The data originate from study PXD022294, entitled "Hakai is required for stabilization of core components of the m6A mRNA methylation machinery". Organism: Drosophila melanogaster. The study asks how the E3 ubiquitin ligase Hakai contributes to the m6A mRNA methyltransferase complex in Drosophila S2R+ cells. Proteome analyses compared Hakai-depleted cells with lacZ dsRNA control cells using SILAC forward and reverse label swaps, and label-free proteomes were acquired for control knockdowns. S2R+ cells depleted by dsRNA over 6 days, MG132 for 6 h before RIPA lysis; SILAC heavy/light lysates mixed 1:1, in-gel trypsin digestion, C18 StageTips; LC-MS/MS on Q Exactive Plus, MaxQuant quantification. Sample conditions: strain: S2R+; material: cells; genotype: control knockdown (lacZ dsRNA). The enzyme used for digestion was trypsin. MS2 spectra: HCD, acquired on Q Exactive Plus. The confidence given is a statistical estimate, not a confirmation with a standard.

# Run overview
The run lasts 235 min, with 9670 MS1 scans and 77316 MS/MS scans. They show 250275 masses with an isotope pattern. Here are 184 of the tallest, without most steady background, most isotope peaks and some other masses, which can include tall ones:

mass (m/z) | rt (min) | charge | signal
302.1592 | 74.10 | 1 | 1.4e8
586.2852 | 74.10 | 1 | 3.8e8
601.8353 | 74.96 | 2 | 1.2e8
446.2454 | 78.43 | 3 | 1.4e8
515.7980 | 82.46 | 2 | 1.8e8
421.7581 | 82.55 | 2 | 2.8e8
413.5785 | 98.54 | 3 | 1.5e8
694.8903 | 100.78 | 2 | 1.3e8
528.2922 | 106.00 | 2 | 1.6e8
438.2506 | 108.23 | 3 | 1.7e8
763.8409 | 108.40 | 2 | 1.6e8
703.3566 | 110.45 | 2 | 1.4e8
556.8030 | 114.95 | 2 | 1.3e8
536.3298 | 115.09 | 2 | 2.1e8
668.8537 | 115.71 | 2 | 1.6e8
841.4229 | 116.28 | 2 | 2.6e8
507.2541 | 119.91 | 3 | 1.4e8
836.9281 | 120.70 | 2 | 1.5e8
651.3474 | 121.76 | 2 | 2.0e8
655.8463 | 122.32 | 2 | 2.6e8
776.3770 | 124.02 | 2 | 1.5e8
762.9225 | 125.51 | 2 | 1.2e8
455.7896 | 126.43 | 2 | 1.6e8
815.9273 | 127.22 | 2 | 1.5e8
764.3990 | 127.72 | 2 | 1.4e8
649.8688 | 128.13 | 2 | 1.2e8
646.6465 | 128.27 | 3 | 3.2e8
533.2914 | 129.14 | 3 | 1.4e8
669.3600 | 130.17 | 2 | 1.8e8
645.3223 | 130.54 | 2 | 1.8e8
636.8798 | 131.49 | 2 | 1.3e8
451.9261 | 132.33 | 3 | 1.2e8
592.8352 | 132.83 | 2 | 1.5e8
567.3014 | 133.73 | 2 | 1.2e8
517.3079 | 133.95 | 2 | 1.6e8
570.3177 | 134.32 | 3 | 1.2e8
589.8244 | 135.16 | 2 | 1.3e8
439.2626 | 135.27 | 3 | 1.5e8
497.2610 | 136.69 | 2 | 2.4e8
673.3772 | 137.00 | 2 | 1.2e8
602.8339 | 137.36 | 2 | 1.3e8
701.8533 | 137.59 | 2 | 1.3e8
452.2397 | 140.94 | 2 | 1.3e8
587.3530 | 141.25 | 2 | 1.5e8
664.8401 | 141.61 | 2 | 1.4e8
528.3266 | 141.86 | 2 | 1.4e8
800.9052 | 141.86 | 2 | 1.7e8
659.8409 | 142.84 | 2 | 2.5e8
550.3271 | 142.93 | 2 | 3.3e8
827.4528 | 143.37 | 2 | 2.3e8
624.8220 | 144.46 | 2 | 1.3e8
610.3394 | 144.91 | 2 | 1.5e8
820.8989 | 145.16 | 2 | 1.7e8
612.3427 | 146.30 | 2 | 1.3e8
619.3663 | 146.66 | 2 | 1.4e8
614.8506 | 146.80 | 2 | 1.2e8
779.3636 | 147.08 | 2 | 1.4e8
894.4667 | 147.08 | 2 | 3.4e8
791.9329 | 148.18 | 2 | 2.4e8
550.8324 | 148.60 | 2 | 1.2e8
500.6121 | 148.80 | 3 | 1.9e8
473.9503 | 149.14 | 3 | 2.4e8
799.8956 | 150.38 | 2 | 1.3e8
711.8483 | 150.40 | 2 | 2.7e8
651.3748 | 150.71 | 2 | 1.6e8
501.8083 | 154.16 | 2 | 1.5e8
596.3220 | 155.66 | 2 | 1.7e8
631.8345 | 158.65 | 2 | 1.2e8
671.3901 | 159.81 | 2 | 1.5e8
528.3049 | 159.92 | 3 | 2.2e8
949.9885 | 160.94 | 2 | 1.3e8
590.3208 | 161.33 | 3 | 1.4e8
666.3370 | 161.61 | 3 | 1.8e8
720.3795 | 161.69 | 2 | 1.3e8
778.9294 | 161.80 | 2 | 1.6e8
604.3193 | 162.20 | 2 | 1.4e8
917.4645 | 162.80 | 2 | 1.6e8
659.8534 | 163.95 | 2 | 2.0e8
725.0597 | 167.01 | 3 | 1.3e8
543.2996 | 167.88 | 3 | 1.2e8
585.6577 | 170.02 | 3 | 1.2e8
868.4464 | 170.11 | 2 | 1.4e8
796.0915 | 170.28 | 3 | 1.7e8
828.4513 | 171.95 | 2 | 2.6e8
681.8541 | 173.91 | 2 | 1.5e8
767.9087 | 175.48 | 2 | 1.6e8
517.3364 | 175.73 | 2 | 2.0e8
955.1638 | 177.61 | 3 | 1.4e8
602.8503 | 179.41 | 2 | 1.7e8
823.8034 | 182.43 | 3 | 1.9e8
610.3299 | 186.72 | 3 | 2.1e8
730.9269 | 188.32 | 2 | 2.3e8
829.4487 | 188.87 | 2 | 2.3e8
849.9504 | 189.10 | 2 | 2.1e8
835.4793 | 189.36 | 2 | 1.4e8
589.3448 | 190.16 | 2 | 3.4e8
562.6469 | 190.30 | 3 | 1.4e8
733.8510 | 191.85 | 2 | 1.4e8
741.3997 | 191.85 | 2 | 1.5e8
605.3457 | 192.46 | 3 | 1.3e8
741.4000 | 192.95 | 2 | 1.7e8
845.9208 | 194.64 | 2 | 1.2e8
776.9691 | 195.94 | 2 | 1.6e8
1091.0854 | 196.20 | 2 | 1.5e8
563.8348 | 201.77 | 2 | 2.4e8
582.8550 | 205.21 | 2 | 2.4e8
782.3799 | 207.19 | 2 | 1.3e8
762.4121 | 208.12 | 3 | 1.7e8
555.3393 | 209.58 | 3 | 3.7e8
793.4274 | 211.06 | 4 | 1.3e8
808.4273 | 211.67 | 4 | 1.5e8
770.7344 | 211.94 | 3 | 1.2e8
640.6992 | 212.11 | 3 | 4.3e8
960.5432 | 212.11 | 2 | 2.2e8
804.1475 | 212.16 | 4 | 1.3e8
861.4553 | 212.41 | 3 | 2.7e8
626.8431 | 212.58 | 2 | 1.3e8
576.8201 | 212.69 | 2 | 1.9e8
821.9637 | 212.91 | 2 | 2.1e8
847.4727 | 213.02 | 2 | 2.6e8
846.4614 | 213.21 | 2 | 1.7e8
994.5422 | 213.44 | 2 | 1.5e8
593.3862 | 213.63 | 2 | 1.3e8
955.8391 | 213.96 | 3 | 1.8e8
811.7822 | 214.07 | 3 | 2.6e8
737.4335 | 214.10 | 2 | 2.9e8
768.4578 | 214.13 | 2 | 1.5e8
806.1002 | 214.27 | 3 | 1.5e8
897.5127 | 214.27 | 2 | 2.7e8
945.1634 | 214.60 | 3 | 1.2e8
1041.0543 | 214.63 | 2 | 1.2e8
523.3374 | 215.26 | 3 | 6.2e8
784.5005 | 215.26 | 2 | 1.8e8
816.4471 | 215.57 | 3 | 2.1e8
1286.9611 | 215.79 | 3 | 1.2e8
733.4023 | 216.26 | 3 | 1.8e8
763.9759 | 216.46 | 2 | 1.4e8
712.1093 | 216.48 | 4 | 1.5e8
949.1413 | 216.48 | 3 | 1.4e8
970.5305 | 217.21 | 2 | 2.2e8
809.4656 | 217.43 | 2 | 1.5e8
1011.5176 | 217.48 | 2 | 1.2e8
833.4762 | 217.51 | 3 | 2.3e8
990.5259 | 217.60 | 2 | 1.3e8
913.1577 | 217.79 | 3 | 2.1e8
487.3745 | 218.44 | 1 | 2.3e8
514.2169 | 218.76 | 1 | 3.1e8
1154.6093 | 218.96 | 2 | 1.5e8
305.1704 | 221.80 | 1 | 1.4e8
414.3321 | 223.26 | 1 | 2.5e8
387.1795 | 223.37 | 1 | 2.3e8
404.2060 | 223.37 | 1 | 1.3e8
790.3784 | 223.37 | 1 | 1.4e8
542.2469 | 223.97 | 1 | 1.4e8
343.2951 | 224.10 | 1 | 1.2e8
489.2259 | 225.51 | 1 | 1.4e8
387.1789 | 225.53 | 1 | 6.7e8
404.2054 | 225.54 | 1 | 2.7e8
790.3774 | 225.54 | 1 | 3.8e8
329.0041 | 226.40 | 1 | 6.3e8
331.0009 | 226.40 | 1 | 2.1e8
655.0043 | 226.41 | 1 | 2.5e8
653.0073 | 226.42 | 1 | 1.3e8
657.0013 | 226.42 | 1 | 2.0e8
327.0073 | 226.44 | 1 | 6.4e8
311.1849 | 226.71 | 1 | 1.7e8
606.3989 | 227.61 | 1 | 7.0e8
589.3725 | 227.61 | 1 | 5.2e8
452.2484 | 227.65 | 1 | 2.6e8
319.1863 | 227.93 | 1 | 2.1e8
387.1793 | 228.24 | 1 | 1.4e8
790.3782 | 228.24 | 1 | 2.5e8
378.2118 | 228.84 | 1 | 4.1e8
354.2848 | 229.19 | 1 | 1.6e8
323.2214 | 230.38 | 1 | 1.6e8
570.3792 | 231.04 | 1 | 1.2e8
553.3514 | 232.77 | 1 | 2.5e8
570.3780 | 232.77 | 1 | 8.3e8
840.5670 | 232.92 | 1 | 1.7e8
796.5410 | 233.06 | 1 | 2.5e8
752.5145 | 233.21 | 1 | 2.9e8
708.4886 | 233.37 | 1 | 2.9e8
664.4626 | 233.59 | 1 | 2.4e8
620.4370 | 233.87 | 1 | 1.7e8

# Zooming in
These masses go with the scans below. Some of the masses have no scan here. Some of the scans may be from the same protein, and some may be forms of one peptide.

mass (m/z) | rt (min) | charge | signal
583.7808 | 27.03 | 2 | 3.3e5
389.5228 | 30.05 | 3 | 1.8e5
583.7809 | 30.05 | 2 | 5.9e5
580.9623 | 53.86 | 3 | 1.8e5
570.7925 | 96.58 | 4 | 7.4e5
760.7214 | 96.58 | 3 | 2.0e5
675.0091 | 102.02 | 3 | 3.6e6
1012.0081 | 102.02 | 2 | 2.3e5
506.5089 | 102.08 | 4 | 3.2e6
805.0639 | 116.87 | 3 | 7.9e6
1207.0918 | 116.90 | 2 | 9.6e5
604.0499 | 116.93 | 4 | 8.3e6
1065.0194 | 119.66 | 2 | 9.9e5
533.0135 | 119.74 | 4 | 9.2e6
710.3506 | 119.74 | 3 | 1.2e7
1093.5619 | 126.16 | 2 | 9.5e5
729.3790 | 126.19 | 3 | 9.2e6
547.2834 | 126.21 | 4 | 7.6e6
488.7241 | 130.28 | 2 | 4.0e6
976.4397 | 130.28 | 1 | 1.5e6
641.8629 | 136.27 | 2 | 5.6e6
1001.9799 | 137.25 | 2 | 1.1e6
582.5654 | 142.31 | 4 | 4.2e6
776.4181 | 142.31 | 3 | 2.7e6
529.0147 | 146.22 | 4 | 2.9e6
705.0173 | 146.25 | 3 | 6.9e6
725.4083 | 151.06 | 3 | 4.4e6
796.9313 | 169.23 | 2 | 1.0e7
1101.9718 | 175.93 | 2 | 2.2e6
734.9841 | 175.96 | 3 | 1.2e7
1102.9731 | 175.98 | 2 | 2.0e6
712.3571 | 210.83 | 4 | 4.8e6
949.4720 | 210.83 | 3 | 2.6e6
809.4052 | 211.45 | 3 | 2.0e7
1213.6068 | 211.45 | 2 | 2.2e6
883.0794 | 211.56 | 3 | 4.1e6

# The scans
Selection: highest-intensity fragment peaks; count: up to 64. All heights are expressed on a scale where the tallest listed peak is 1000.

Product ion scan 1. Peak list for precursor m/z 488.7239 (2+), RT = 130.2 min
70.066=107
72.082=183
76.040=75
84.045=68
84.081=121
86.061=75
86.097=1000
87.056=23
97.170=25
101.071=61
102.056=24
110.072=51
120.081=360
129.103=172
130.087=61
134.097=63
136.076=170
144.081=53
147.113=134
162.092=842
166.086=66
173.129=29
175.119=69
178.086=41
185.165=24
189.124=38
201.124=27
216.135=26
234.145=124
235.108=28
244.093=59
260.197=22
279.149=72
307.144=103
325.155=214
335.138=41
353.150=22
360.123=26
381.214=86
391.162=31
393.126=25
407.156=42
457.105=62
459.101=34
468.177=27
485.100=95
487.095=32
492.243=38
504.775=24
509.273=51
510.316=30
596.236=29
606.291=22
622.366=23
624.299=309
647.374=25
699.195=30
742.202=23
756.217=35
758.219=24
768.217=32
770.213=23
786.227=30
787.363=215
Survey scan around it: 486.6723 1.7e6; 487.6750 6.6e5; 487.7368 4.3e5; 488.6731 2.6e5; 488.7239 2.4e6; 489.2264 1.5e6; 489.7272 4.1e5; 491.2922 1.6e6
Peak labels: y1+ 147.113; y2+ 234.145; y3+ 381.214; y4+ 509.273; y5+ 624.299; y6+ 787.363; b2+ 353.150; b3+ 468.177; b4+ 596.236; y1-H2O+ 129.103; y1-NH3+ 130.087; y2-H2O+ 216.135; y4-NH3+ 492.243; y5-H2O+ 606.291; b2-H2O+ 335.138; a1+ 162.092; a2+ 325.155; FS internal 235.108; DQ internal 244.093; DQF internal 391.162; YDQ internal 407.156; Imm-Q-NH3 84.045; Imm-K-NH3 84.081; Imm-Q 101.071; Imm-F 120.081; Imm-Y 136.076
Candidate peptides:
- [Acetyl]-FYDQFSK - 85%
- other - 15%
From: Heat shock protein 83 (Hsp83, P02828)

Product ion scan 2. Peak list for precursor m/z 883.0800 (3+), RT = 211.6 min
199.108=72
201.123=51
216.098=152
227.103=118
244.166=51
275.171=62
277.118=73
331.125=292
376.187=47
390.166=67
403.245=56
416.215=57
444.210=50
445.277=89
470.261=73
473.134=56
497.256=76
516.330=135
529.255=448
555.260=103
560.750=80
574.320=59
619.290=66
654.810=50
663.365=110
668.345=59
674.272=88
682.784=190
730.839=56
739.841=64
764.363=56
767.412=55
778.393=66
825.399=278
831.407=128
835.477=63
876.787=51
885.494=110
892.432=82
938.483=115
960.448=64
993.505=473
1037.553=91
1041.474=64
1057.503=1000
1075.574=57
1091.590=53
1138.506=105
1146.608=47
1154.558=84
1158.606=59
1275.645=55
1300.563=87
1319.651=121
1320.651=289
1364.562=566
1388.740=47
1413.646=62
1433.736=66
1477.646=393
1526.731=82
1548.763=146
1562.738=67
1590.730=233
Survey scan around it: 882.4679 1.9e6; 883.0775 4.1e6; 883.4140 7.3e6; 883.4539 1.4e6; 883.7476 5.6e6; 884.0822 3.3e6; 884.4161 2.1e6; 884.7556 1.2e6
Peak labels: y4+ 555.260; y5+ 668.345; y6+ 831.407; y7+ 960.448; y8+ 1057.503; y8++ 529.255; b3+ 403.245; b4+ 516.330; b5+ 663.365; b6+ 778.393; b7+ 892.432; b8++ 560.750; b10+ 1364.562; b10++ 682.784; b11+ 1477.646; b12+ 1590.730; y2-NH3+ 277.118; y6-CH4SO+ 767.412; y8-CH4SO+ 993.505; y8-CH4SO++ 497.256; b10-CH4SO+ 1300.563; b10-NH3++ 674.272; b11-CH4SO+ 1413.646; b12-CH4SO+ 1526.731; a12+ 1562.738; PE-CO internal 199.108; PE internal 227.103; PEY internal 390.166; C[Nethylmaleimide]ED internal 473.134; PEYLNF internal 764.363
Candidate peptides:
- RVFIM[Oxidation]DNC[Nethylmaleimide]EDLIPEYLNFM[Oxidation]K - 99%
From: Heat shock protein 83 (Hsp83, P02828)

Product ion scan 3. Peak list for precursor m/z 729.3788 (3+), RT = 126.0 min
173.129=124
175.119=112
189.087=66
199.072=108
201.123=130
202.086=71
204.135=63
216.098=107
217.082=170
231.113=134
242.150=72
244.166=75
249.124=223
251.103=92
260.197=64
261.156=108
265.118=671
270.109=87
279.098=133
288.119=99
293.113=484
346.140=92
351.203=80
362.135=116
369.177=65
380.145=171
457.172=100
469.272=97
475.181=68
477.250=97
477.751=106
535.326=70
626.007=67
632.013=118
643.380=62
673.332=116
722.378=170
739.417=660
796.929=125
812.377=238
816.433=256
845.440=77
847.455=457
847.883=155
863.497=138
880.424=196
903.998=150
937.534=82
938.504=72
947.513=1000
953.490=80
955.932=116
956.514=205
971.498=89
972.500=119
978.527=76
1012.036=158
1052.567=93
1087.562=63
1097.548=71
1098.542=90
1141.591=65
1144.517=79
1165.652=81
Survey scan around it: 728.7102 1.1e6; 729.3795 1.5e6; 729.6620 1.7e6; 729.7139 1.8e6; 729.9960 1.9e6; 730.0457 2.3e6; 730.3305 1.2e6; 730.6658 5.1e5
Peak labels: y2+ 260.197; y8+ 937.534; y8++ 469.272; y9+ 1052.567; y10+ 1165.652; y13++ 739.417; y14++ 796.929; y15++ 847.455; y16++ 903.998; y17++ 947.513; y17+++ 632.013; y18++ 1012.036; b2+ 293.113; b3+ 380.145; y17-H2O++ 938.504; b3-H2O+ 362.135; a2+ 265.118; SL-CO internal 173.129; ES-CO internal 189.087; ES-H2O internal 199.072; SL internal 201.123; ES internal 217.082
Candidate peptides:
- YESLTDPSKLDSGKELYIK - 99%
From: Heat shock protein 83 (Hsp83, P02828)

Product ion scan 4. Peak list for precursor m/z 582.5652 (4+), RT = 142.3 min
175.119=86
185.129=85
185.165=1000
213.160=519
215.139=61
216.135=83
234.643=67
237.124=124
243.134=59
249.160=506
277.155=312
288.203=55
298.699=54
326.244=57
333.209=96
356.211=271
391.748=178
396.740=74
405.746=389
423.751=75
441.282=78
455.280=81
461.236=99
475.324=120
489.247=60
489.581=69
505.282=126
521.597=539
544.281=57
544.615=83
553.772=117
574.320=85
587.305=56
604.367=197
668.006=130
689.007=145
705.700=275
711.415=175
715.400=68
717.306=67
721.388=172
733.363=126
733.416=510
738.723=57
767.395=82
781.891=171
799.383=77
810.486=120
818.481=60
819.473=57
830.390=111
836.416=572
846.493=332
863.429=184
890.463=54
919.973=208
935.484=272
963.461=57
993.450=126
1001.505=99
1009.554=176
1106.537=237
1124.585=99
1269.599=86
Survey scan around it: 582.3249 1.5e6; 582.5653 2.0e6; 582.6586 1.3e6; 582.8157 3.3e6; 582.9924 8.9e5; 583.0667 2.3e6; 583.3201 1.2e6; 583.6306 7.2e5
Peak labels: y4+ 475.324; y5+ 604.367; y6+ 733.416; y7+ 846.493; y7++ 423.751; y8+ 1009.554; y8++ 505.282; y9+ 1124.585; y13++ 799.383; y14++ 863.429; y15++ 919.973; y16++ 1001.505; y16+++ 668.006; y17+++ 705.700; y18+++ 738.723; b2+ 213.160; b3+ 326.244; y6-H2O+ 715.400; a2+ 185.165
Candidate peptides:
- IVLYIKEDQTDYLEESKIK - 99%
From: Heat shock protein 83 (Hsp83, P02828)

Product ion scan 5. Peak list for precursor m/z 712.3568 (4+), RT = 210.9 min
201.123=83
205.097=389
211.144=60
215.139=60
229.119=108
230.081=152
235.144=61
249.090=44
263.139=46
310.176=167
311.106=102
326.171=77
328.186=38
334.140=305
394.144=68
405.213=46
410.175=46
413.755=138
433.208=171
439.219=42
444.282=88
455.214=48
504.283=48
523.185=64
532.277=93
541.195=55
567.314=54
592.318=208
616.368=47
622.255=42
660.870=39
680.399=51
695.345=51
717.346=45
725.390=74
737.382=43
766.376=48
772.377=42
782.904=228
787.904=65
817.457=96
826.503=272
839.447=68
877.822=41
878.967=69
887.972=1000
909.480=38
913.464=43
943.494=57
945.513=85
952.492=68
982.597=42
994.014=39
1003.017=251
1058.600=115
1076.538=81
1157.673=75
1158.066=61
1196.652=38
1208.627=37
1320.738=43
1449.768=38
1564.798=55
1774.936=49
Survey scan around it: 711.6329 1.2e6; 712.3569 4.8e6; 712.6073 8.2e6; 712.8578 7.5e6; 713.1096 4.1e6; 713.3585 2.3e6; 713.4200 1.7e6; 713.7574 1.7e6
Peak labels: y2+ 310.176; y3+ 439.219; y4+ 567.314; y5+ 680.399; y6+ 817.457; y7+ 945.513; y8+ 1058.600; y9+ 1157.673; y10+ 1320.738; y10++ 660.870; y11+ 1449.768; y11++ 725.390; y12+ 1564.798; y12++ 782.904; y13++ 839.447; y14+ 1774.936; y14++ 887.972; y14+++ 592.318; y15++ 952.492; y16++ 1003.017; y17++ 1076.538; y18++ 1158.066; y18+++ 772.377; b2+ 205.097; b3+ 334.140; b4+ 433.208; b5+ 532.277; b6+ 695.345; y14-H2O++ 878.967; y15-H2O++ 943.494; y16-H2O++ 994.014; a4+ 405.213; a5+ 504.283; EV-CO internal 201.123; PI internal 211.144; EV internal 229.119; VY-CO internal 235.144; M[Oxidation]T internal 249.090; VY internal 263.139; YM[Oxidation] internal 311.106; PID internal 326.171; EVV internal 328.186; VYM[Oxidation] internal 410.175; EPID internal 455.214; YM[Oxidation]TE internal 541.195; PIDEYV internal 717.346
Candidate peptides:
- GFEVVYM[Oxidation]TEPIDEYVIQHLKEYK - 99%
From: Heat shock protein 83 (Hsp83, P02828)

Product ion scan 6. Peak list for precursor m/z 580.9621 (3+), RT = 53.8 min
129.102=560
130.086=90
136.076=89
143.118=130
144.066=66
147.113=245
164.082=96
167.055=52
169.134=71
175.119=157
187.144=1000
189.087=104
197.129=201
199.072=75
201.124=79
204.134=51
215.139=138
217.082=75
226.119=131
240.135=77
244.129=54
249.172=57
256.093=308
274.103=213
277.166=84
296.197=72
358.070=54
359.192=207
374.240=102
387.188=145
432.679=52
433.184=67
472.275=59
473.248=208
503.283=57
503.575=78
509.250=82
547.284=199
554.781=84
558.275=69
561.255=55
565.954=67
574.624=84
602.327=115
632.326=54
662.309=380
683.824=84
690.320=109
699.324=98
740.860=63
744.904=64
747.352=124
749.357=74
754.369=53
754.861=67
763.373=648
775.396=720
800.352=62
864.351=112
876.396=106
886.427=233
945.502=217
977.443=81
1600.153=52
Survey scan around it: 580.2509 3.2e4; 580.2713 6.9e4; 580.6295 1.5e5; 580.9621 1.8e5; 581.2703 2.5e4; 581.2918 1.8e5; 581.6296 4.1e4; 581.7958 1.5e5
Peak labels: y1+ 147.113; y3+ 374.240; y4+ 503.283; y5+ 632.326; y6+ 747.352; y7+ 876.396; y8+ 977.443; y11++ 699.324; y12++ 763.373; y12+++ 509.250; b2+ 215.139; b4+ 472.275; b9++ 554.781; b11++ 683.824; y1-H2O+ 129.102; y1-NH3+ 130.086; y2-NH3+ 244.129; y11-H2O++ 690.320; y12-H2O++ 754.369; y12-NH3++ 754.861; b2-H2O+ 197.129; a2+ 187.144; prec-H2O+++ 574.624; Imm-Y 136.076
Candidate peptides:
- TIKEKYTEDEELNK selected as M+1 - 99%
From: Heat shock protein 83 (Hsp83, P02828)

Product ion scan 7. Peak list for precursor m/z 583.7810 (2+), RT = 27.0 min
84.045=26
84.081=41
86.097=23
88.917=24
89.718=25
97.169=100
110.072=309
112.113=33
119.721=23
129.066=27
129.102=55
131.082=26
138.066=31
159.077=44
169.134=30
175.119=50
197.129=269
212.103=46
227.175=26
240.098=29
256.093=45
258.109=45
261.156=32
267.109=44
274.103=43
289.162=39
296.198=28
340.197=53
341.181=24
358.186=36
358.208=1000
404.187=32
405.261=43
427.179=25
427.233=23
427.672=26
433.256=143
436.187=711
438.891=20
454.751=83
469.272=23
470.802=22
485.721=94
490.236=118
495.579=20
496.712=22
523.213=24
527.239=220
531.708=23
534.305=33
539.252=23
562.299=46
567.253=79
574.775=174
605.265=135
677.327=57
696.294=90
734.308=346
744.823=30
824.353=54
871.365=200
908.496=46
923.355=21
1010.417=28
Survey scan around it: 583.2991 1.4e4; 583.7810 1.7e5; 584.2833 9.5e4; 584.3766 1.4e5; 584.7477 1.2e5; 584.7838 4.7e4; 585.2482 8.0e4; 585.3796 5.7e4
Peak labels: y1+ 175.119; y2+ 289.162; y4+ 490.236; y5+ 605.265; y6+ 734.308; y7+ 871.365; y7++ 436.187; y8++ 485.721; b2+ 197.129; b3+ 296.198; b4+ 433.256; b5+ 562.299; b6+ 677.327; y7-H2O++ 427.179; y7-NH3++ 427.672; a1+ 112.113; a2+ 169.134; a4+ 405.261; a5+ 534.305; prec-H2O++ 574.775; HE internal 267.109; Imm-E-H2O 84.045; Imm-L/I 86.097; Imm-H 110.072
Candidate peptides:
- [Delta:H(2)C(2)]-LGVHEDSNNR - 60%
- other - 40%
From: Heat shock protein 83 (Hsp83, P02828), if the peptide is right

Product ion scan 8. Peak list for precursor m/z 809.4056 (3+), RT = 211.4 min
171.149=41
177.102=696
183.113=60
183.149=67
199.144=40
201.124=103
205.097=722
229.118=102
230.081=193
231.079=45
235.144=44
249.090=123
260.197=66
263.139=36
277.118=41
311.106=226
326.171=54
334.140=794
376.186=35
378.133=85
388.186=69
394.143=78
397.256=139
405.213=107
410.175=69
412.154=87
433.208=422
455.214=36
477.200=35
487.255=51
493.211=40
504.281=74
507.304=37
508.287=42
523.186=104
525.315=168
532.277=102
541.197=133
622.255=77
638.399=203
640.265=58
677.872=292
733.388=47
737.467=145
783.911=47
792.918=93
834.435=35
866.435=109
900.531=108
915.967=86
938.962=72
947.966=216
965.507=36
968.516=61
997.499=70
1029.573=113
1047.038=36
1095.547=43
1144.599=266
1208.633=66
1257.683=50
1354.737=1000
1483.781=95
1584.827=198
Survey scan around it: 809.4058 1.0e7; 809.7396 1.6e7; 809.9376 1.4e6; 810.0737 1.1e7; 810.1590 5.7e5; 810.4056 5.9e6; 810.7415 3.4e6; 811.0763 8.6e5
Compared with scan 5, this peptide measures about 420.20 Da lighter. Shared peaks include that scan's b2+, b3+, b4+ and b5+. Moved by the same mass: that scan's y5+ to 260.197 (y2+ here), y6+ to 397.256 (y3+ here), y7+ to 525.315 (y4+ here), y8+ to 638.399 (y5+ here), y9+ to 737.467 (y6+ here).
Peak labels: y2+ 260.197; y3+ 397.256; y4+ 525.315; y5+ 638.399; y6+ 737.467; y7+ 900.531; y8+ 1029.573; y9+ 1144.599; y10+ 1257.683; y11+ 1354.737; y11++ 677.872; y12+ 1483.781; y13+ 1584.827; y13++ 792.918; y14++ 866.435; y15++ 947.966; y16++ 997.499; y17++ 1047.038; b2+ 205.097; b3+ 334.140; b4+ 433.208; b5+ 532.277; y4-H2O+ 507.304; y4-NH3+ 508.287; y12-H2O++ 733.388; y13-H2O++ 783.911; y14-CH4SO++ 834.435; y15-CH4SO++ 915.967; y15-H2O++ 938.962; y16-CH4SO++ 965.507; a2+ 177.102; a4+ 405.213; a5+ 504.281; VV-CO internal 171.149; VV internal 199.144; EV-CO internal 201.124; EV internal 229.118; M[Oxidation]T-H2O internal 231.079; VY-CO internal 235.144; M[Oxidation]T internal 249.090; VY internal 263.139; FE internal 277.118; YM[Oxidation] internal 311.106; PID internal 326.171; FEV internal 376.186; M[Oxidation]TE internal 378.133; YM[Oxidation]T-H2O internal 394.143; VYM[Oxidation] internal 410.175; YM[Oxidation]T internal 412.154; EPID internal 455.214; YM[Oxidation]TE internal 541.197
Candidate peptides:
- GFEVVYM[Oxidation]TEPIDEYVIQHLK - 99%
From: Heat shock protein 83 (Hsp83, P02828)

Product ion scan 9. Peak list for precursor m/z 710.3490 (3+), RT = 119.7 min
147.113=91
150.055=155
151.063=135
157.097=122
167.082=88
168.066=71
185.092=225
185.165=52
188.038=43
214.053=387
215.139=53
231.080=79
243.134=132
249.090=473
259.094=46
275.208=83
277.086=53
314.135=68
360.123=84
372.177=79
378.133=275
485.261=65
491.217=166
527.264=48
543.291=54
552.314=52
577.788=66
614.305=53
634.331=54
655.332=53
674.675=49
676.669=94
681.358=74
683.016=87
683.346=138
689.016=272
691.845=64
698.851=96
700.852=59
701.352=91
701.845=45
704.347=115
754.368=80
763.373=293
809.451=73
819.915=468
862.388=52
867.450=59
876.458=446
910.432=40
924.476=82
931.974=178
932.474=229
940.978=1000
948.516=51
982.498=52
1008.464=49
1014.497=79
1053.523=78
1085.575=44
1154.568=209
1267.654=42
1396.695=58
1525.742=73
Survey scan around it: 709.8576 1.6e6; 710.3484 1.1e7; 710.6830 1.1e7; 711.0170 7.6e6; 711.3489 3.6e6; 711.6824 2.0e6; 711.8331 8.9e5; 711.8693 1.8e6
Peak labels: y1+ 147.113; y2+ 275.208; y4+ 552.314; y5+ 681.358; y6+ 809.451; y7+ 924.476; y8+ 1053.523; y8++ 527.264; y9+ 1154.568; y9++ 577.788; y10+ 1267.654; y10++ 634.331; y11+ 1396.695; y11++ 698.851; y12+ 1525.742; y12++ 763.373; y13++ 819.915; y14++ 876.458; y15++ 940.978; y16++ 1014.497; y16+++ 676.669; b2+ 249.090; b3+ 378.133; b4+ 491.217; b7+ 862.388; y12-H2O++ 754.368; y14-H2O++ 867.450; y15-H2O++ 931.974; y15-NH3++ 932.474; y16-CH4SO++ 982.498; b2-CH4SO+ 185.092; b2-H2O+ 231.080; b3-CH4SO+ 314.135; b3-H2O+ 360.123; prec-CH4SO+++ 689.016; prec-H2O+++ 704.347; LT internal 215.139; EL internal 243.134; EE internal 259.094; M[Oxidation]E internal 277.086; IEE internal 372.177; ELIE internal 485.261
Candidate peptides:
- TM[Oxidation]ELIEELTEDKENYKK - 99%
From: Heat shock protein 83 (Hsp83, P02828)

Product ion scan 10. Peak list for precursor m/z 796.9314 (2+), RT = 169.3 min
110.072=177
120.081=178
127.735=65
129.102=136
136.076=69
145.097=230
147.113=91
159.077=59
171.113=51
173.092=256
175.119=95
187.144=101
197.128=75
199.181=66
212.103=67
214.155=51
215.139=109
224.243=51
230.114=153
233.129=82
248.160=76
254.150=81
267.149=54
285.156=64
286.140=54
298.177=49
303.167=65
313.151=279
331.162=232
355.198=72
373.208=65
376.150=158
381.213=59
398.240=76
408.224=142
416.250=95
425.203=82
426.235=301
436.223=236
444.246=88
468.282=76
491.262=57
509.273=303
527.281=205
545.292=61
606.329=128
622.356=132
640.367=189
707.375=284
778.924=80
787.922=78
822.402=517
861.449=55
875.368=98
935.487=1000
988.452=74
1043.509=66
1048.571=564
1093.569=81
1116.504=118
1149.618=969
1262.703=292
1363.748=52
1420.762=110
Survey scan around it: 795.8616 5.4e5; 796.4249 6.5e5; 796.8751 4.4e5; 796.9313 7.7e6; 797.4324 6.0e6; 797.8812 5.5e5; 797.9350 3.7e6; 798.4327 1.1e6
Peak labels: y1+ 147.113; y2+ 248.160; y4+ 436.223; y6+ 606.329; y7+ 707.375; y8+ 822.402; y9+ 935.487; y10+ 1048.571; y11+ 1149.618; y12+ 1262.703; y13+ 1363.748; y14+ 1420.762; b2+ 173.092; b3+ 230.114; b4+ 331.162; b5+ 444.246; b6+ 545.292; y1-H2O+ 129.102; b3-H2O+ 212.103; b4-H2O+ 313.151; b5-H2O+ 426.235; b6-H2O+ 527.281; b7-H2O+ 640.367; a2+ 145.097; a4+ 303.167; a5+ 416.250; prec-H2O++ 787.922; GT internal 159.077; GI internal 171.113; TL-CO internal 187.144; TL-H2O internal 197.128; TL internal 215.139; GTLT internal 373.208
Candidate peptides:
- TAGTLTIIDTGIGMTK - 99%
From: Heat shock protein 83 (Hsp83, P02828)

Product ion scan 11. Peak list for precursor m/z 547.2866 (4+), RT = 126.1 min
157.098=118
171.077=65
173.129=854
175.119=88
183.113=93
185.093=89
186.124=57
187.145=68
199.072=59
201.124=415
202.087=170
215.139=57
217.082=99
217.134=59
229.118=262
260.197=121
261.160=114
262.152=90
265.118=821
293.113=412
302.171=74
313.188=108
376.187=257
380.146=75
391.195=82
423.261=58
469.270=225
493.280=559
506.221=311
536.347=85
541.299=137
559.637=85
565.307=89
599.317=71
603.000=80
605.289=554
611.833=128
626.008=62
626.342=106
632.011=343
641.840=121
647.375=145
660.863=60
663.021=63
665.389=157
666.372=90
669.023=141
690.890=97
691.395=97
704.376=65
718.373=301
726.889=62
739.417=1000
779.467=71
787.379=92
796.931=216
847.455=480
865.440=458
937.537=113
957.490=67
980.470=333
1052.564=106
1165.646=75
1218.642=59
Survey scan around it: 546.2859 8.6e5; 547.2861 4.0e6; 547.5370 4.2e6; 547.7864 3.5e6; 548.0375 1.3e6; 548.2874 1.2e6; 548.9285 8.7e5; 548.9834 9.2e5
The same neutral mass as scan 3, in a different charge state and at about the same time. Recurring here: scan 3's y8+, y8++, y9+, y10+, y13++, y14++, y15++ and y17+++.
Peak labels: y2+ 260.197; y3+ 423.261; y4+ 536.347; y5+ 665.389; y8+ 937.537; y8++ 469.270; y9+ 1052.564; y10+ 1165.646; y11++ 647.375; y12++ 690.890; y13++ 739.417; y13+++ 493.280; y14++ 796.931; y15++ 847.455; y15+++ 565.307; y16+++ 603.000; y17+++ 632.011; b2+ 293.113; b3+ 380.146; a2+ 265.118; PS-CO internal 157.098; SL-CO internal 173.129; SL-H2O internal 183.113; PS internal 185.093; GK internal 186.124; LT-CO internal 187.145; ES-H2O internal 199.072; SL internal 201.124; LT internal 215.139; ES internal 217.082; LD internal 229.118; SLT internal 302.171; PSK internal 313.188; PSKLD internal 541.299; y12++ isotope 691.395
Candidate peptides:
- YESLTDPSKLDSGKELYIK - 99%
From: Heat shock protein 83 (Hsp83, P02828)

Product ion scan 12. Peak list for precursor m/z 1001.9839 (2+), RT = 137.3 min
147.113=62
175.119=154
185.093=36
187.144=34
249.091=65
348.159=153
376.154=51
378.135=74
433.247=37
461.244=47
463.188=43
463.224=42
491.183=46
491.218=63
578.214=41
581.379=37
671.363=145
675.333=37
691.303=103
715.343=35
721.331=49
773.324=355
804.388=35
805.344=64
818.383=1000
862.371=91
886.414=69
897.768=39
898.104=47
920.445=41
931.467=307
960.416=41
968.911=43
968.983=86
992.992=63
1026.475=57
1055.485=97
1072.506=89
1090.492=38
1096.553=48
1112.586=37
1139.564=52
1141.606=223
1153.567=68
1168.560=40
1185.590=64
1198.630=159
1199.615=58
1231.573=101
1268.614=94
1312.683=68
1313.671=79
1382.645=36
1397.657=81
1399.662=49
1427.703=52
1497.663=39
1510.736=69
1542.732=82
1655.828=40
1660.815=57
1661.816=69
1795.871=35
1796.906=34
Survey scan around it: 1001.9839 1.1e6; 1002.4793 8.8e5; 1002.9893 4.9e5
Peak labels: y1+ 147.113; y8+ 1026.475; y9+ 1139.564; y10+ 1268.614; y11+ 1397.657; y12+ 1510.736; b2+ 249.091; b3+ 378.135; b4+ 491.218; b2-CH4SO+ 185.093; b6-H2O+ 715.343; a4+ 463.224; prec-CH4SO++ 968.983
Candidate peptides:
- TM[Oxidation]ELIEELTEDKENYK selected as M+2 - 85%
- other - 15%
From: Heat shock protein 83 (Hsp83, P02828)

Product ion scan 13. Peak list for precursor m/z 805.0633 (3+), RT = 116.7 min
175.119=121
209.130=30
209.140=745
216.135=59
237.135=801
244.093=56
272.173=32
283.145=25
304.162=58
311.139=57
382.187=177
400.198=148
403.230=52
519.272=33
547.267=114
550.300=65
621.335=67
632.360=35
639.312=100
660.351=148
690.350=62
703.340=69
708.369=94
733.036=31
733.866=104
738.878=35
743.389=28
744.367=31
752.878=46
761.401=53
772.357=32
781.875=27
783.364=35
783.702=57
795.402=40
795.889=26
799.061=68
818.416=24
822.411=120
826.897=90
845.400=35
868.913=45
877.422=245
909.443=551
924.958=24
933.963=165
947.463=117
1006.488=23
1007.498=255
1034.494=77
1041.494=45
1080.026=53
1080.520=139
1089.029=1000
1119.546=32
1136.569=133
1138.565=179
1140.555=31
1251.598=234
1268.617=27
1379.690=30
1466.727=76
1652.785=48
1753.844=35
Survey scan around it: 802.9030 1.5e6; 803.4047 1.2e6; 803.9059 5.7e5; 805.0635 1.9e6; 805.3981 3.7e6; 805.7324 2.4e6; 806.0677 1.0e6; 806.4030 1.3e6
Peak labels: y1+ 175.119; y2+ 304.162; y3+ 403.230; y4+ 550.300; y5+ 621.335; y6+ 708.369; y7+ 822.411; y8+ 909.443; y10+ 1136.569; y11+ 1251.598; y12+ 1379.690; y12++ 690.350; y13+ 1466.727; y13++ 733.866; y15+ 1652.785; y15++ 826.897; y16+ 1753.844; y16++ 877.422; y17++ 933.963; y18++ 1007.498; y19++ 1089.029; y20++ 1138.565; b2+ 237.135; b3+ 400.198; b4+ 547.267; b5+ 660.351; b6+ 761.401; b7+ 818.416; b8+ 947.463; b9+ 1034.494; b11++ 639.312; b12++ 703.340; b13++ 752.878; y10-NH3+ 1119.546; y16-NH3++ 868.913; y17-H2O++ 924.958; y19-H2O++ 1080.026; y19-NH3++ 1080.520; b3-H2O+ 382.187; b6-H2O+ 743.389; b13-NH3++ 744.367; a2+ 209.140; a4+ 519.272; a5+ 632.360; prec-H2O+++ 799.061; SK internal 216.135; DQ internal 244.093; YF-CO internal 283.145; YF internal 311.139
Candidate peptides:
- HVYFITGESKDQVSNSAFVER - 99%
From: Heat shock protein 83 (Hsp83, P02828)

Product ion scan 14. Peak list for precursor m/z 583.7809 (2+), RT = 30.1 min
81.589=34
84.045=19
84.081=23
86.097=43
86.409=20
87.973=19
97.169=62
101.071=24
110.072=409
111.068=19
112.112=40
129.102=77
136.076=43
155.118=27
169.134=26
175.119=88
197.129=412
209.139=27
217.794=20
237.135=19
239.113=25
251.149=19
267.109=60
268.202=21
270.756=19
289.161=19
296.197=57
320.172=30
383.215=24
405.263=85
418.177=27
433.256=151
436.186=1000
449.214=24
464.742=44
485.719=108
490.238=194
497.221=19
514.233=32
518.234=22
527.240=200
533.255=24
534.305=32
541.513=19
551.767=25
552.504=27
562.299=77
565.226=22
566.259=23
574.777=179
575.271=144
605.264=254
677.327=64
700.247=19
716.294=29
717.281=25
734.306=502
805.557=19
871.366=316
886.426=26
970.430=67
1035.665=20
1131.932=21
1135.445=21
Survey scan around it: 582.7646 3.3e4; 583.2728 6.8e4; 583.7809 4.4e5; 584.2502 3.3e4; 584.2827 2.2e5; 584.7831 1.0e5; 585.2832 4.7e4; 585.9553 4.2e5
Peak labels: y1+ 175.119; y2+ 289.161; y4+ 490.238; y5+ 605.264; y6+ 734.306; y7+ 871.366; y7++ 436.186; y8+ 970.430; y8++ 485.719; y9++ 514.233; b2+ 197.129; b3+ 296.197; b4+ 433.256; b5+ 562.299; b6+ 677.327; y6-H2O+ 716.294; y6-NH3+ 717.281; a1+ 112.112; a2+ 169.134; a3+ 268.202; a4+ 405.263; a5+ 534.305; prec-H2O++ 574.777; prec-NH3++ 575.271; VH-CO internal 209.139; VH internal 237.135; HE-CO internal 239.113; HE internal 267.109; Imm-E-H2O 84.045; Imm-L/I 86.097; Imm-H 110.072
Candidate peptides:
- [Delta:H(2)C(2)]-LGVHEDSNNR - 85%
- other - 15%
From: Heat shock protein 83 (Hsp83, P02828)

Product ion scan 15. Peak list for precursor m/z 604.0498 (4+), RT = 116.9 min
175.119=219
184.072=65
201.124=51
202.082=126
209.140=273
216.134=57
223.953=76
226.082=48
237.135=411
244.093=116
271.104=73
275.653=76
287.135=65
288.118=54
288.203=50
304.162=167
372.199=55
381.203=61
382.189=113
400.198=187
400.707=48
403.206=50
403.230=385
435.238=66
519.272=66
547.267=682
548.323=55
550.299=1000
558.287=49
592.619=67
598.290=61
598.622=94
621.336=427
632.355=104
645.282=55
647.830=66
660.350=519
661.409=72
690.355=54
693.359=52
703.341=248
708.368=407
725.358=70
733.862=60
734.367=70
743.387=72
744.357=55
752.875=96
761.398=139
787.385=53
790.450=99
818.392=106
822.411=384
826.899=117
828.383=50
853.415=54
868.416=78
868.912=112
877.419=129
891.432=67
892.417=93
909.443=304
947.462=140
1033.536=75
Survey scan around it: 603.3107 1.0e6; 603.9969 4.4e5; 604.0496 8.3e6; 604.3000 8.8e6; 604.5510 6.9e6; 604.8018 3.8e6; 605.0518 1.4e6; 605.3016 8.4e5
Same neutral mass as scan 13, in a different charge state and at about the same time. Shared peaks include scan 13's y5+, y6+, y7+, y8+, y12++, y13++, y15++ and y16++.
Peak labels: y1+ 175.119; y2+ 304.162; y3+ 403.230; y4+ 550.299; y4++ 275.653; y5+ 621.336; y6+ 708.368; y7+ 822.411; y8+ 909.443; y12++ 690.355; y13++ 733.862; y15++ 826.899; y16++ 877.419; b2+ 237.135; b3+ 400.198; b4+ 547.267; b5+ 660.350; b6+ 761.398; b6++ 381.203; b8+ 947.462; b12++ 703.341; b13++ 752.875; b15++ 853.415; b16+++ 598.290; y2-NH3+ 287.135; y8-H2O+ 891.432; y8-NH3+ 892.417; y13-NH3++ 725.358; y15-NH3++ 818.392; y16-H2O++ 868.416; y16-NH3++ 868.912; b3-H2O+ 382.189; b6-H2O+ 743.387; b7-H2O++ 400.707; b13-NH3++ 744.357; b14-H2O++ 787.385; a2+ 209.140; a3+ 372.199; a4+ 519.272; a5+ 632.355; SN-H2O internal 184.072; SN internal 202.082; SK internal 216.134; DQ internal 244.093; TGE internal 288.118; b16+++ isotope 598.622; y13++ isotope 734.367
Candidate peptides:
- HVYFITGESKDQVSNSAFVER - 99%
From: Heat shock protein 83 (Hsp83, P02828)

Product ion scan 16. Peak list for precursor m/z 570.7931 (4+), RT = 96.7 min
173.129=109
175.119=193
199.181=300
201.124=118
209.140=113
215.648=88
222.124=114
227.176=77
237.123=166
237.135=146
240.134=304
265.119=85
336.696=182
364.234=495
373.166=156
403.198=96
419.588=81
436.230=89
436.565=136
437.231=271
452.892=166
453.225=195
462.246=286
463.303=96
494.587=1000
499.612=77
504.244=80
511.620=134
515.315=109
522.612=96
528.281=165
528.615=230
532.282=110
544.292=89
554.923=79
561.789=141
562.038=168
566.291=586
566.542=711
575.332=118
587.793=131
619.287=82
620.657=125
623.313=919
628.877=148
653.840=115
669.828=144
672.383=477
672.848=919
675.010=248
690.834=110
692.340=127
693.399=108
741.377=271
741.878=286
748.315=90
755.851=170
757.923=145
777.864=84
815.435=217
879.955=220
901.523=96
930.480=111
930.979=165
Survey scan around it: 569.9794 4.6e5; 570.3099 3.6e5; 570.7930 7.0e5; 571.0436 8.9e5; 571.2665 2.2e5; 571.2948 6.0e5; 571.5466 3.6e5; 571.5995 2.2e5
Peak labels: y1+ 175.119; y3+ 462.246; y4+ 575.332; y5+ 672.383; y5++ 336.696; y7+ 901.523; y8++ 515.315; y10++ 628.877; y10+++ 419.588; y11++ 693.399; y12++ 757.923; y13++ 815.435; y14++ 879.955; y15++ 930.480; y15+++ 620.657; y16+++ 675.010; b2-H2O+ 240.134; b3-H2O+ 403.198; b4-H2O+ 504.244; b6-H2O+ 748.315; prec-H2O++++ 566.291; prec-NH3++++ 566.542; y15++ isotope 930.979
Candidate peptides:
- EKYTEDEELNKTKPIWTR - 99%
From: Heat shock protein 83 (Hsp83, P02828)

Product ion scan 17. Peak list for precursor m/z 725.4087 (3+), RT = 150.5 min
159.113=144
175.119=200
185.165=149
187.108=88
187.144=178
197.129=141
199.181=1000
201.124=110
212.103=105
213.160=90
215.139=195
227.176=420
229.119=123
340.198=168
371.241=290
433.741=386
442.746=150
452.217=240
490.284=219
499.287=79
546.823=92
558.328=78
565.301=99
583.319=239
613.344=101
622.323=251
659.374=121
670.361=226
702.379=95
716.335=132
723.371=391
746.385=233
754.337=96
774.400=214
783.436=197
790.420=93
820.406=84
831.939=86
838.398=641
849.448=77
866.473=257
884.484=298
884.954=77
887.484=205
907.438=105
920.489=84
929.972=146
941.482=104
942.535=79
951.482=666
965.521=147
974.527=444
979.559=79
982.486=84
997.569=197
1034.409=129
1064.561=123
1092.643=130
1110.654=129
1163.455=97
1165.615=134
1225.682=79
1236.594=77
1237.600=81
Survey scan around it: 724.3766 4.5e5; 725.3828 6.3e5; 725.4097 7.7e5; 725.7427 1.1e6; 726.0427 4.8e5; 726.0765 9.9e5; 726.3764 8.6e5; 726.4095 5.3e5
Peak labels: y4+ 452.217; y5+ 565.301; y6+ 622.323; y7+ 723.371; y8+ 838.398; y9+ 951.482; y10+ 1064.561; y11+ 1165.615; y19++ 974.527; b2+ 227.176; b11+ 1110.654; y6-CH4SO+ 558.328; y7-CH4SO+ 659.374; y8-CH4SO+ 774.400; y9-CH4SO+ 887.484; y19-H2O++ 965.521; b11-H2O+ 1092.643; b11-H2O++ 546.823; a2+ 199.181; TL-CO internal 187.144; TL-H2O internal 197.129; ID-CO internal 201.124; PN internal 212.103; TL internal 215.139; ID internal 229.119; PNK internal 340.198
Candidate peptides:
- LIPNKTAGTLTIIDTGIGM[Oxidation]TK - 90%
From: Heat shock protein 83 (Hsp83, P02828)

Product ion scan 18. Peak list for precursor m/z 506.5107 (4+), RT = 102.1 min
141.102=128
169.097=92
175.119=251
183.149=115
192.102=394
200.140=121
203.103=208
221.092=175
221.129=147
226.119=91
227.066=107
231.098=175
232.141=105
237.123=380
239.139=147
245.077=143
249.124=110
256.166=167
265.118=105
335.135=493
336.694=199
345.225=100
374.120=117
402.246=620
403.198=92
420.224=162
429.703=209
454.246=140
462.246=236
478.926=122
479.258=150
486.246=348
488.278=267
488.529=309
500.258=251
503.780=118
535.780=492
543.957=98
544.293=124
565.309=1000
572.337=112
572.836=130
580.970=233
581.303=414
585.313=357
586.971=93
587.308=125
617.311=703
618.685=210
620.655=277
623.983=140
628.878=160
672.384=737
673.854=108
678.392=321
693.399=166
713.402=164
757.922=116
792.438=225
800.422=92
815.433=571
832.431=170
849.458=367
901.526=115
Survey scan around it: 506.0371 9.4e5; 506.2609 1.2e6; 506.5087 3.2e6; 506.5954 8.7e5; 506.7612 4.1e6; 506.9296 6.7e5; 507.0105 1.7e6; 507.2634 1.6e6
Against scan 16, this peptide measures about 257.13 Da lighter. Recurring here: that scan's y5+, y5++, y7+, y10++, y11++, y12++, y13++ and y15+++.
Peak labels: y1+ 175.119; y3+ 462.246; y5+ 672.384; y5++ 336.694; y7+ 901.526; y9++ 572.337; y10++ 628.878; y11++ 693.399; y12++ 757.922; y13++ 815.433; y13+++ 543.957; y14+++ 586.971; y15+++ 620.655; b2+ 265.118; a2+ 237.123; EDE internal 374.120; y13+++ isotope 544.293; y9++ isotope 572.836; y14+++ isotope 587.308
Candidate peptides:
- YTEDEELNKTKPIWTR - 99%
From: Heat shock protein 83 (Hsp83, P02828)

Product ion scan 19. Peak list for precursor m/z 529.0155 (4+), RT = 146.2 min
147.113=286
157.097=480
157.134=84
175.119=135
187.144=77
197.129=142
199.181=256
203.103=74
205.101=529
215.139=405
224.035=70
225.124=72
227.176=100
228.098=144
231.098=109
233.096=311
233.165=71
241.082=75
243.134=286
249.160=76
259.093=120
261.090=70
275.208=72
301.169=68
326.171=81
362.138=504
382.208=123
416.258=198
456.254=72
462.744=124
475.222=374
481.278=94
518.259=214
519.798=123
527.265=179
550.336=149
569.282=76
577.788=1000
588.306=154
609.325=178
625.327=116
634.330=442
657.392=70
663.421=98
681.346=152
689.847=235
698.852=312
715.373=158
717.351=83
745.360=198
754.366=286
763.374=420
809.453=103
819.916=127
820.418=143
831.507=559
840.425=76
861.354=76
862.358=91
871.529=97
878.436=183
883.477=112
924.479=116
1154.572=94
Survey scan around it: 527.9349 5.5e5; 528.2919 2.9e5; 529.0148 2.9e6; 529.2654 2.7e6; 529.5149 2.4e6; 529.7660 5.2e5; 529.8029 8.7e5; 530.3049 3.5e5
Compared with scan 9, this peptide measures about 15.99 Da lighter. Recurring here: that scan's y7+, y8++, y9+, y9++, y10++, y11++, y12++ and y13++. Moved by the same mass: that scan's b2+ to 233.096, b3+ to 362.138, b4+ to 475.222.
Peak labels: y1+ 147.113; y2+ 275.208; y6+ 809.453; y7+ 924.479; y7++ 462.744; y8++ 527.265; y9+ 1154.572; y9++ 577.788; y10++ 634.330; y11++ 698.852; y12++ 763.374; y13++ 819.916; b2+ 233.096; b3+ 362.138; b4+ 475.222; b5+ 588.306; b6+ 717.351; y8-H2O++ 518.259; y10-H2O++ 625.327; y11-H2O++ 689.847; y12-H2O++ 754.366; a2+ 205.101; LT-CO internal 187.144; LT-H2O internal 197.129; LI-CO internal 199.181; TE-CO internal 203.103; LT internal 215.139; EL-H2O internal 225.124; LI internal 227.176; TE internal 231.098; EE-H2O internal 241.082; EL internal 243.134; EE internal 259.093; ME internal 261.090; y13++ isotope 820.418
Candidate peptides:
- TMELIEELTEDKENYKK - 99%
From: Heat shock protein 83 (Hsp83, P02828)

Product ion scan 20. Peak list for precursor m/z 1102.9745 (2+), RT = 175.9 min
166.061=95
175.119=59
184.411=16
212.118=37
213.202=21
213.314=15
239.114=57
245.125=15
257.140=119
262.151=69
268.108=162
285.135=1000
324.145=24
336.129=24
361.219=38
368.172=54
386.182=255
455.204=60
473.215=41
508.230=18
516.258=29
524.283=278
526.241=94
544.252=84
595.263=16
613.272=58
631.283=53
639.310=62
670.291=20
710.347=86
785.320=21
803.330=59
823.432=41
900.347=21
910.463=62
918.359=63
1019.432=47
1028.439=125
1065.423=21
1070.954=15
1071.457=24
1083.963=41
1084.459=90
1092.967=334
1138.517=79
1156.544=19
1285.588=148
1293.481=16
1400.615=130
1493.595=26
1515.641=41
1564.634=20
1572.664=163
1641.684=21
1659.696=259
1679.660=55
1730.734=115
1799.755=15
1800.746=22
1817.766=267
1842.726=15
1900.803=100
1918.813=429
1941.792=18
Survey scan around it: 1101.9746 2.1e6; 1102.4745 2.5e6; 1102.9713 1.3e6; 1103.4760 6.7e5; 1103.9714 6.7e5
Peak labels: y1+ 175.119; y2+ 262.151; y3+ 361.219; y4+ 524.283; y5+ 639.310; y6+ 710.347; y7+ 823.432; y8+ 910.463; y9+ 1138.517; y10+ 1285.588; y11+ 1400.615; y12+ 1515.641; y13+ 1572.664; y14+ 1659.696; y15+ 1730.734; y16+ 1817.766; y17+ 1918.813; y18++ 1028.439; b2+ 285.135; b3+ 386.182; b4+ 473.215; b5+ 544.252; b6+ 631.283; b8+ 803.330; b9+ 918.359; b10+ 1065.423; b11+ 1293.481; b13+ 1493.595; b14+ 1564.634; b15+ 1679.660; b16+ 1842.726; b17+ 1941.792; y2-NH3+ 245.125; y14-H2O+ 1641.684; y16-H2O+ 1799.755; y16-NH3+ 1800.746; y17-H2O+ 1900.803; y18-H2O++ 1019.432; b3-H2O+ 368.172; b4-H2O+ 455.204; b5-H2O+ 526.241; b6-H2O+ 613.272; b7-H2O+ 670.291; b8-H2O+ 785.320; b9-H2O+ 900.347; a2+ 257.140; a5+ 516.258; prec-H2O++ 1092.967; HT internal 239.114
Candidate peptides:
- FHTSASGDDFC[Nethylmaleimide]SLADYVSR selected as M+2 - 99%
From: Heat shock protein 83 (Hsp83, P02828)

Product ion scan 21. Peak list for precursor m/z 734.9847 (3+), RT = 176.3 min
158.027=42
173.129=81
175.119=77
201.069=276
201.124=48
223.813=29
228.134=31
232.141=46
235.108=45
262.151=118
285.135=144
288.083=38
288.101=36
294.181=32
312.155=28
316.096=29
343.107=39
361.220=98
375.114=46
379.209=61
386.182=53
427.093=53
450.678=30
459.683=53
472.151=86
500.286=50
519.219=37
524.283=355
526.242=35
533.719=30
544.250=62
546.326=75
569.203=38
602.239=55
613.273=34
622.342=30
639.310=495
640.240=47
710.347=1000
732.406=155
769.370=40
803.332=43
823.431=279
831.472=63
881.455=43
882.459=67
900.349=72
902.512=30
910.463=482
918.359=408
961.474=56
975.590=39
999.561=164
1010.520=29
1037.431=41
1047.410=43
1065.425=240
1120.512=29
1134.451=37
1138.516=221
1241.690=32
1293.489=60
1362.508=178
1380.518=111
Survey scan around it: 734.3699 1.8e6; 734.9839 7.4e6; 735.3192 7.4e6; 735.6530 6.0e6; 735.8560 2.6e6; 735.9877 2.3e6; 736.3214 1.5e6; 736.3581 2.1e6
Peak labels: y1+ 175.119; y2+ 262.151; y3+ 361.220; y4+ 524.283; y5+ 639.310; y6+ 710.347; y7+ 823.431; y8+ 910.463; y9+ 1138.516; b2+ 285.135; b3+ 386.182; b5+ 544.250; b8+ 803.332; b9+ 918.359; b9++ 459.683; b10+ 1065.425; b11+ 1293.489; b12+ 1380.518; y9-H2O+ 1120.512; b5-H2O+ 526.242; b6-H2O+ 613.273; b9-H2O+ 900.349; b9-H2O++ 450.678; b10-H2O+ 1047.410; b12-H2O+ 1362.508; a10+ 1037.431; SL-CO internal 173.129; SL internal 201.124; GDD internal 288.083; C[Nethylmaleimide]S-CO internal 288.101; C[Nethylmaleimide]S internal 316.096; SGDD internal 375.114
Candidate peptides:
- FHTSASGDDFC[Nethylmaleimide]SLADYVSR - 99%
From: Heat shock protein 83 (Hsp83, P02828)
Probably co-isolated: C[Nethylmaleimide]NEPAVWSQLAK (2+, m/z 735.86): b2+ 343.107; b3+ 472.151; y5+ 546.326; b4+ 569.203; b5+ 640.240; y6+ 732.406; y7+ 831.472; y8+ 902.512; y9+ 999.561

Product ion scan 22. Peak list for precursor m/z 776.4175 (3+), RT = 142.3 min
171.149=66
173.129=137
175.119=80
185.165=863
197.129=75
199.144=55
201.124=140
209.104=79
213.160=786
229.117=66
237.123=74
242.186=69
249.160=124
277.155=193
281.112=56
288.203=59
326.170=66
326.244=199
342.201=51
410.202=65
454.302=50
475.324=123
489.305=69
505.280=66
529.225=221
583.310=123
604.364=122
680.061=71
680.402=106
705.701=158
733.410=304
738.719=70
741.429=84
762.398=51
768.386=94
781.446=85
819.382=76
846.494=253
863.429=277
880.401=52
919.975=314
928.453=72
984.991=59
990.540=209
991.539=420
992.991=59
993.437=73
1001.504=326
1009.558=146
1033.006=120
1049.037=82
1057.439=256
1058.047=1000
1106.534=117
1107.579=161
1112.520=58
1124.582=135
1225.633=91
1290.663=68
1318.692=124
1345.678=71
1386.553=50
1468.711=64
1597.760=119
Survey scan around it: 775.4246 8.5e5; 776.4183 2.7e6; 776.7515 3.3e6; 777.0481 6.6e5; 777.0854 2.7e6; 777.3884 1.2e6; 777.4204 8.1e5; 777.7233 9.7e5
Same neutral mass as scan 4, at another charge and at about the same time. Recurring here: that scan's y8+, y8++, y9+, y14++, y15++, y16++, y17+++ and y18+++.
Peak labels: y4+ 475.324; y5+ 604.364; y6+ 733.410; y7+ 846.494; y8+ 1009.558; y8++ 505.280; y9+ 1124.582; y10+ 1225.633; y12+ 1468.711; y13+ 1597.760; y14++ 863.429; y15++ 919.975; y16++ 1001.504; y17++ 1058.047; y17+++ 705.701; y18++ 1107.579; y18+++ 738.719; b2+ 213.160; b3+ 326.244; b4+ 489.305; b11+ 1318.692; y2-H2O+ 242.186; y8-H2O+ 991.539; y16-NH3++ 992.991; y17-H2O++ 1049.037; a2+ 185.165; LY-CO internal 249.160; LY internal 277.155
Candidate peptides:
- IVLYIKEDQTDYLEESKIK - 99%
From: Heat shock protein 83 (Hsp83, P02828)

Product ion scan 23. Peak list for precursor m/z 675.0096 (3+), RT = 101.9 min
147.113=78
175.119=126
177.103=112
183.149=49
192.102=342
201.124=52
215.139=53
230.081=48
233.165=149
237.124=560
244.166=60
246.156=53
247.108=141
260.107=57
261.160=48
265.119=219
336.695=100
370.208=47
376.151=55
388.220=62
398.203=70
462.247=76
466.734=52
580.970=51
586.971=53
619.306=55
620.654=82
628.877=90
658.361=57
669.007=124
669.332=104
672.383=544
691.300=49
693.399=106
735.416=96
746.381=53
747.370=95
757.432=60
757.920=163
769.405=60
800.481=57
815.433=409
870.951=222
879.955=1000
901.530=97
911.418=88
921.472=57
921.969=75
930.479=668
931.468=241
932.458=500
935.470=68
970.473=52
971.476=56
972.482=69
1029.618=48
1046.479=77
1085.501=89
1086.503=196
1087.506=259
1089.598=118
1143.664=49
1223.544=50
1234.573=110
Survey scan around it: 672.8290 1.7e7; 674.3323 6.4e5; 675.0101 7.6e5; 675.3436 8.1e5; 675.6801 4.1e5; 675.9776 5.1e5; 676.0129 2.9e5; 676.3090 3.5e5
The same neutral mass as scan 18, at another charge and at about the same time. Shared peaks include that scan's y5++, y7+, y10++, y11++, y12++, y13++, y14+++ and y15+++.
Peak labels: y1+ 175.119; y3+ 462.247; y5+ 672.383; y5++ 336.695; y6+ 800.481; y7+ 901.530; y8+ 1029.618; y9+ 1143.664; y10++ 628.877; y11++ 693.399; y12++ 757.920; y13++ 815.433; y14++ 879.955; y14+++ 586.971; y15++ 930.479; y15+++ 620.654; b2+ 265.119; b10+ 1223.544; y14-H2O++ 870.951; y15-H2O++ 921.472; y15-NH3++ 921.969; b2-H2O+ 247.108; b3-H2O+ 376.151; a2+ 237.124; prec-H2O+++ 669.007; prec-NH3+++ 669.332
Candidate peptides:
- YTEDEELNKTKPIWTR - 99%
From: Heat shock protein 83 (Hsp83, P02828)

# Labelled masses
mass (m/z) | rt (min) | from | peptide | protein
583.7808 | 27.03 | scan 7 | [Delta:H(2)C(2)]-LGVHEDSNNR (uncertain) | Hsp83, if the peptide is right
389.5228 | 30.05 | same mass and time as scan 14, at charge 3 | [Delta:H(2)C(2)]-LGVHEDSNNR | Hsp83
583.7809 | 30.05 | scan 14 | [Delta:H(2)C(2)]-LGVHEDSNNR | Hsp83
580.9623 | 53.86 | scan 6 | TIKEKYTEDEELNK selected as M+1 | Hsp83
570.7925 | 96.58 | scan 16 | EKYTEDEELNKTKPIWTR | Hsp83
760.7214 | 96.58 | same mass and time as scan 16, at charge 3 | EKYTEDEELNKTKPIWTR | Hsp83
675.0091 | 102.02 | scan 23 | YTEDEELNKTKPIWTR | Hsp83
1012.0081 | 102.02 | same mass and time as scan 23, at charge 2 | YTEDEELNKTKPIWTR | Hsp83
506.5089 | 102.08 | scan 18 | YTEDEELNKTKPIWTR | Hsp83
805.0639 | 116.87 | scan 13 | HVYFITGESKDQVSNSAFVER | Hsp83
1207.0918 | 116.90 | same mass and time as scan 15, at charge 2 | HVYFITGESKDQVSNSAFVER | Hsp83
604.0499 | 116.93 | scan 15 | HVYFITGESKDQVSNSAFVER | Hsp83
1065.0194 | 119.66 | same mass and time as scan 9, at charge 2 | TM[Oxidation]ELIEELTEDKENYKK | Hsp83
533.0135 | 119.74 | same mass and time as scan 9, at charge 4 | TM[Oxidation]ELIEELTEDKENYKK | Hsp83
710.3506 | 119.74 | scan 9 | TM[Oxidation]ELIEELTEDKENYKK | Hsp83
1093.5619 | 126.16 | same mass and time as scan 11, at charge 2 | YESLTDPSKLDSGKELYIK | Hsp83
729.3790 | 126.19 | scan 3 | YESLTDPSKLDSGKELYIK | Hsp83
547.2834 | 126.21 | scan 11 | YESLTDPSKLDSGKELYIK | Hsp83
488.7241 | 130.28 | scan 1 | [Acetyl]-FYDQFSK | Hsp83
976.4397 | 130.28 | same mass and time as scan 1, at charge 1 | [Acetyl]-FYDQFSK | Hsp83
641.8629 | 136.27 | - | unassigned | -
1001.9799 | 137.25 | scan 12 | TM[Oxidation]ELIEELTEDKENYK selected as M+2 | Hsp83
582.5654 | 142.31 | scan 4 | IVLYIKEDQTDYLEESKIK | Hsp83
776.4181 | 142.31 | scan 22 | IVLYIKEDQTDYLEESKIK | Hsp83
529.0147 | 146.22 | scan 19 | TMELIEELTEDKENYKK | Hsp83
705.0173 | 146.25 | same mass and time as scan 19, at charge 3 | TMELIEELTEDKENYKK | Hsp83
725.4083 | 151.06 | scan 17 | LIPNKTAGTLTIIDTGIGM[Oxidation]TK | Hsp83
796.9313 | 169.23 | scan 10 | TAGTLTIIDTGIGMTK | Hsp83
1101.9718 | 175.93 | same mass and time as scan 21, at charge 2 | FHTSASGDDFC[Nethylmaleimide]SLADYVSR | Hsp83
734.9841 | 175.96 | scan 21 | FHTSASGDDFC[Nethylmaleimide]SLADYVSR | Hsp83
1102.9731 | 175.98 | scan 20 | FHTSASGDDFC[Nethylmaleimide]SLADYVSR selected as M+2 | Hsp83
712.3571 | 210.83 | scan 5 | GFEVVYM[Oxidation]TEPIDEYVIQHLKEYK | Hsp83
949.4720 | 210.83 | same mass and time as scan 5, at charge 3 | GFEVVYM[Oxidation]TEPIDEYVIQHLKEYK | Hsp83
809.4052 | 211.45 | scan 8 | GFEVVYM[Oxidation]TEPIDEYVIQHLK | Hsp83
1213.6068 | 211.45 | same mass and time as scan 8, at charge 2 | GFEVVYM[Oxidation]TEPIDEYVIQHLK | Hsp83
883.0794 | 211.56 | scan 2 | RVFIM[Oxidation]DNC[Nethylmaleimide]EDLIPEYLNFM[Oxidation]K | Hsp83

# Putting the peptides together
- Scans 1, 2, 3, 4, 5, 6, 8, 9, 10, 11, 12, 13, 14, 15, 16, 17, 18, 19, 20, 21, 22 and 23: 16 peptides of Heat shock protein 83 (Hsp83, P02828). These scans cover residues 49-88, 174-192, 264-284, 352-371, 405-428, 432-441, 450-468, 475-495 and 500-522 of its 717 residues. Scan 7 may belong here too.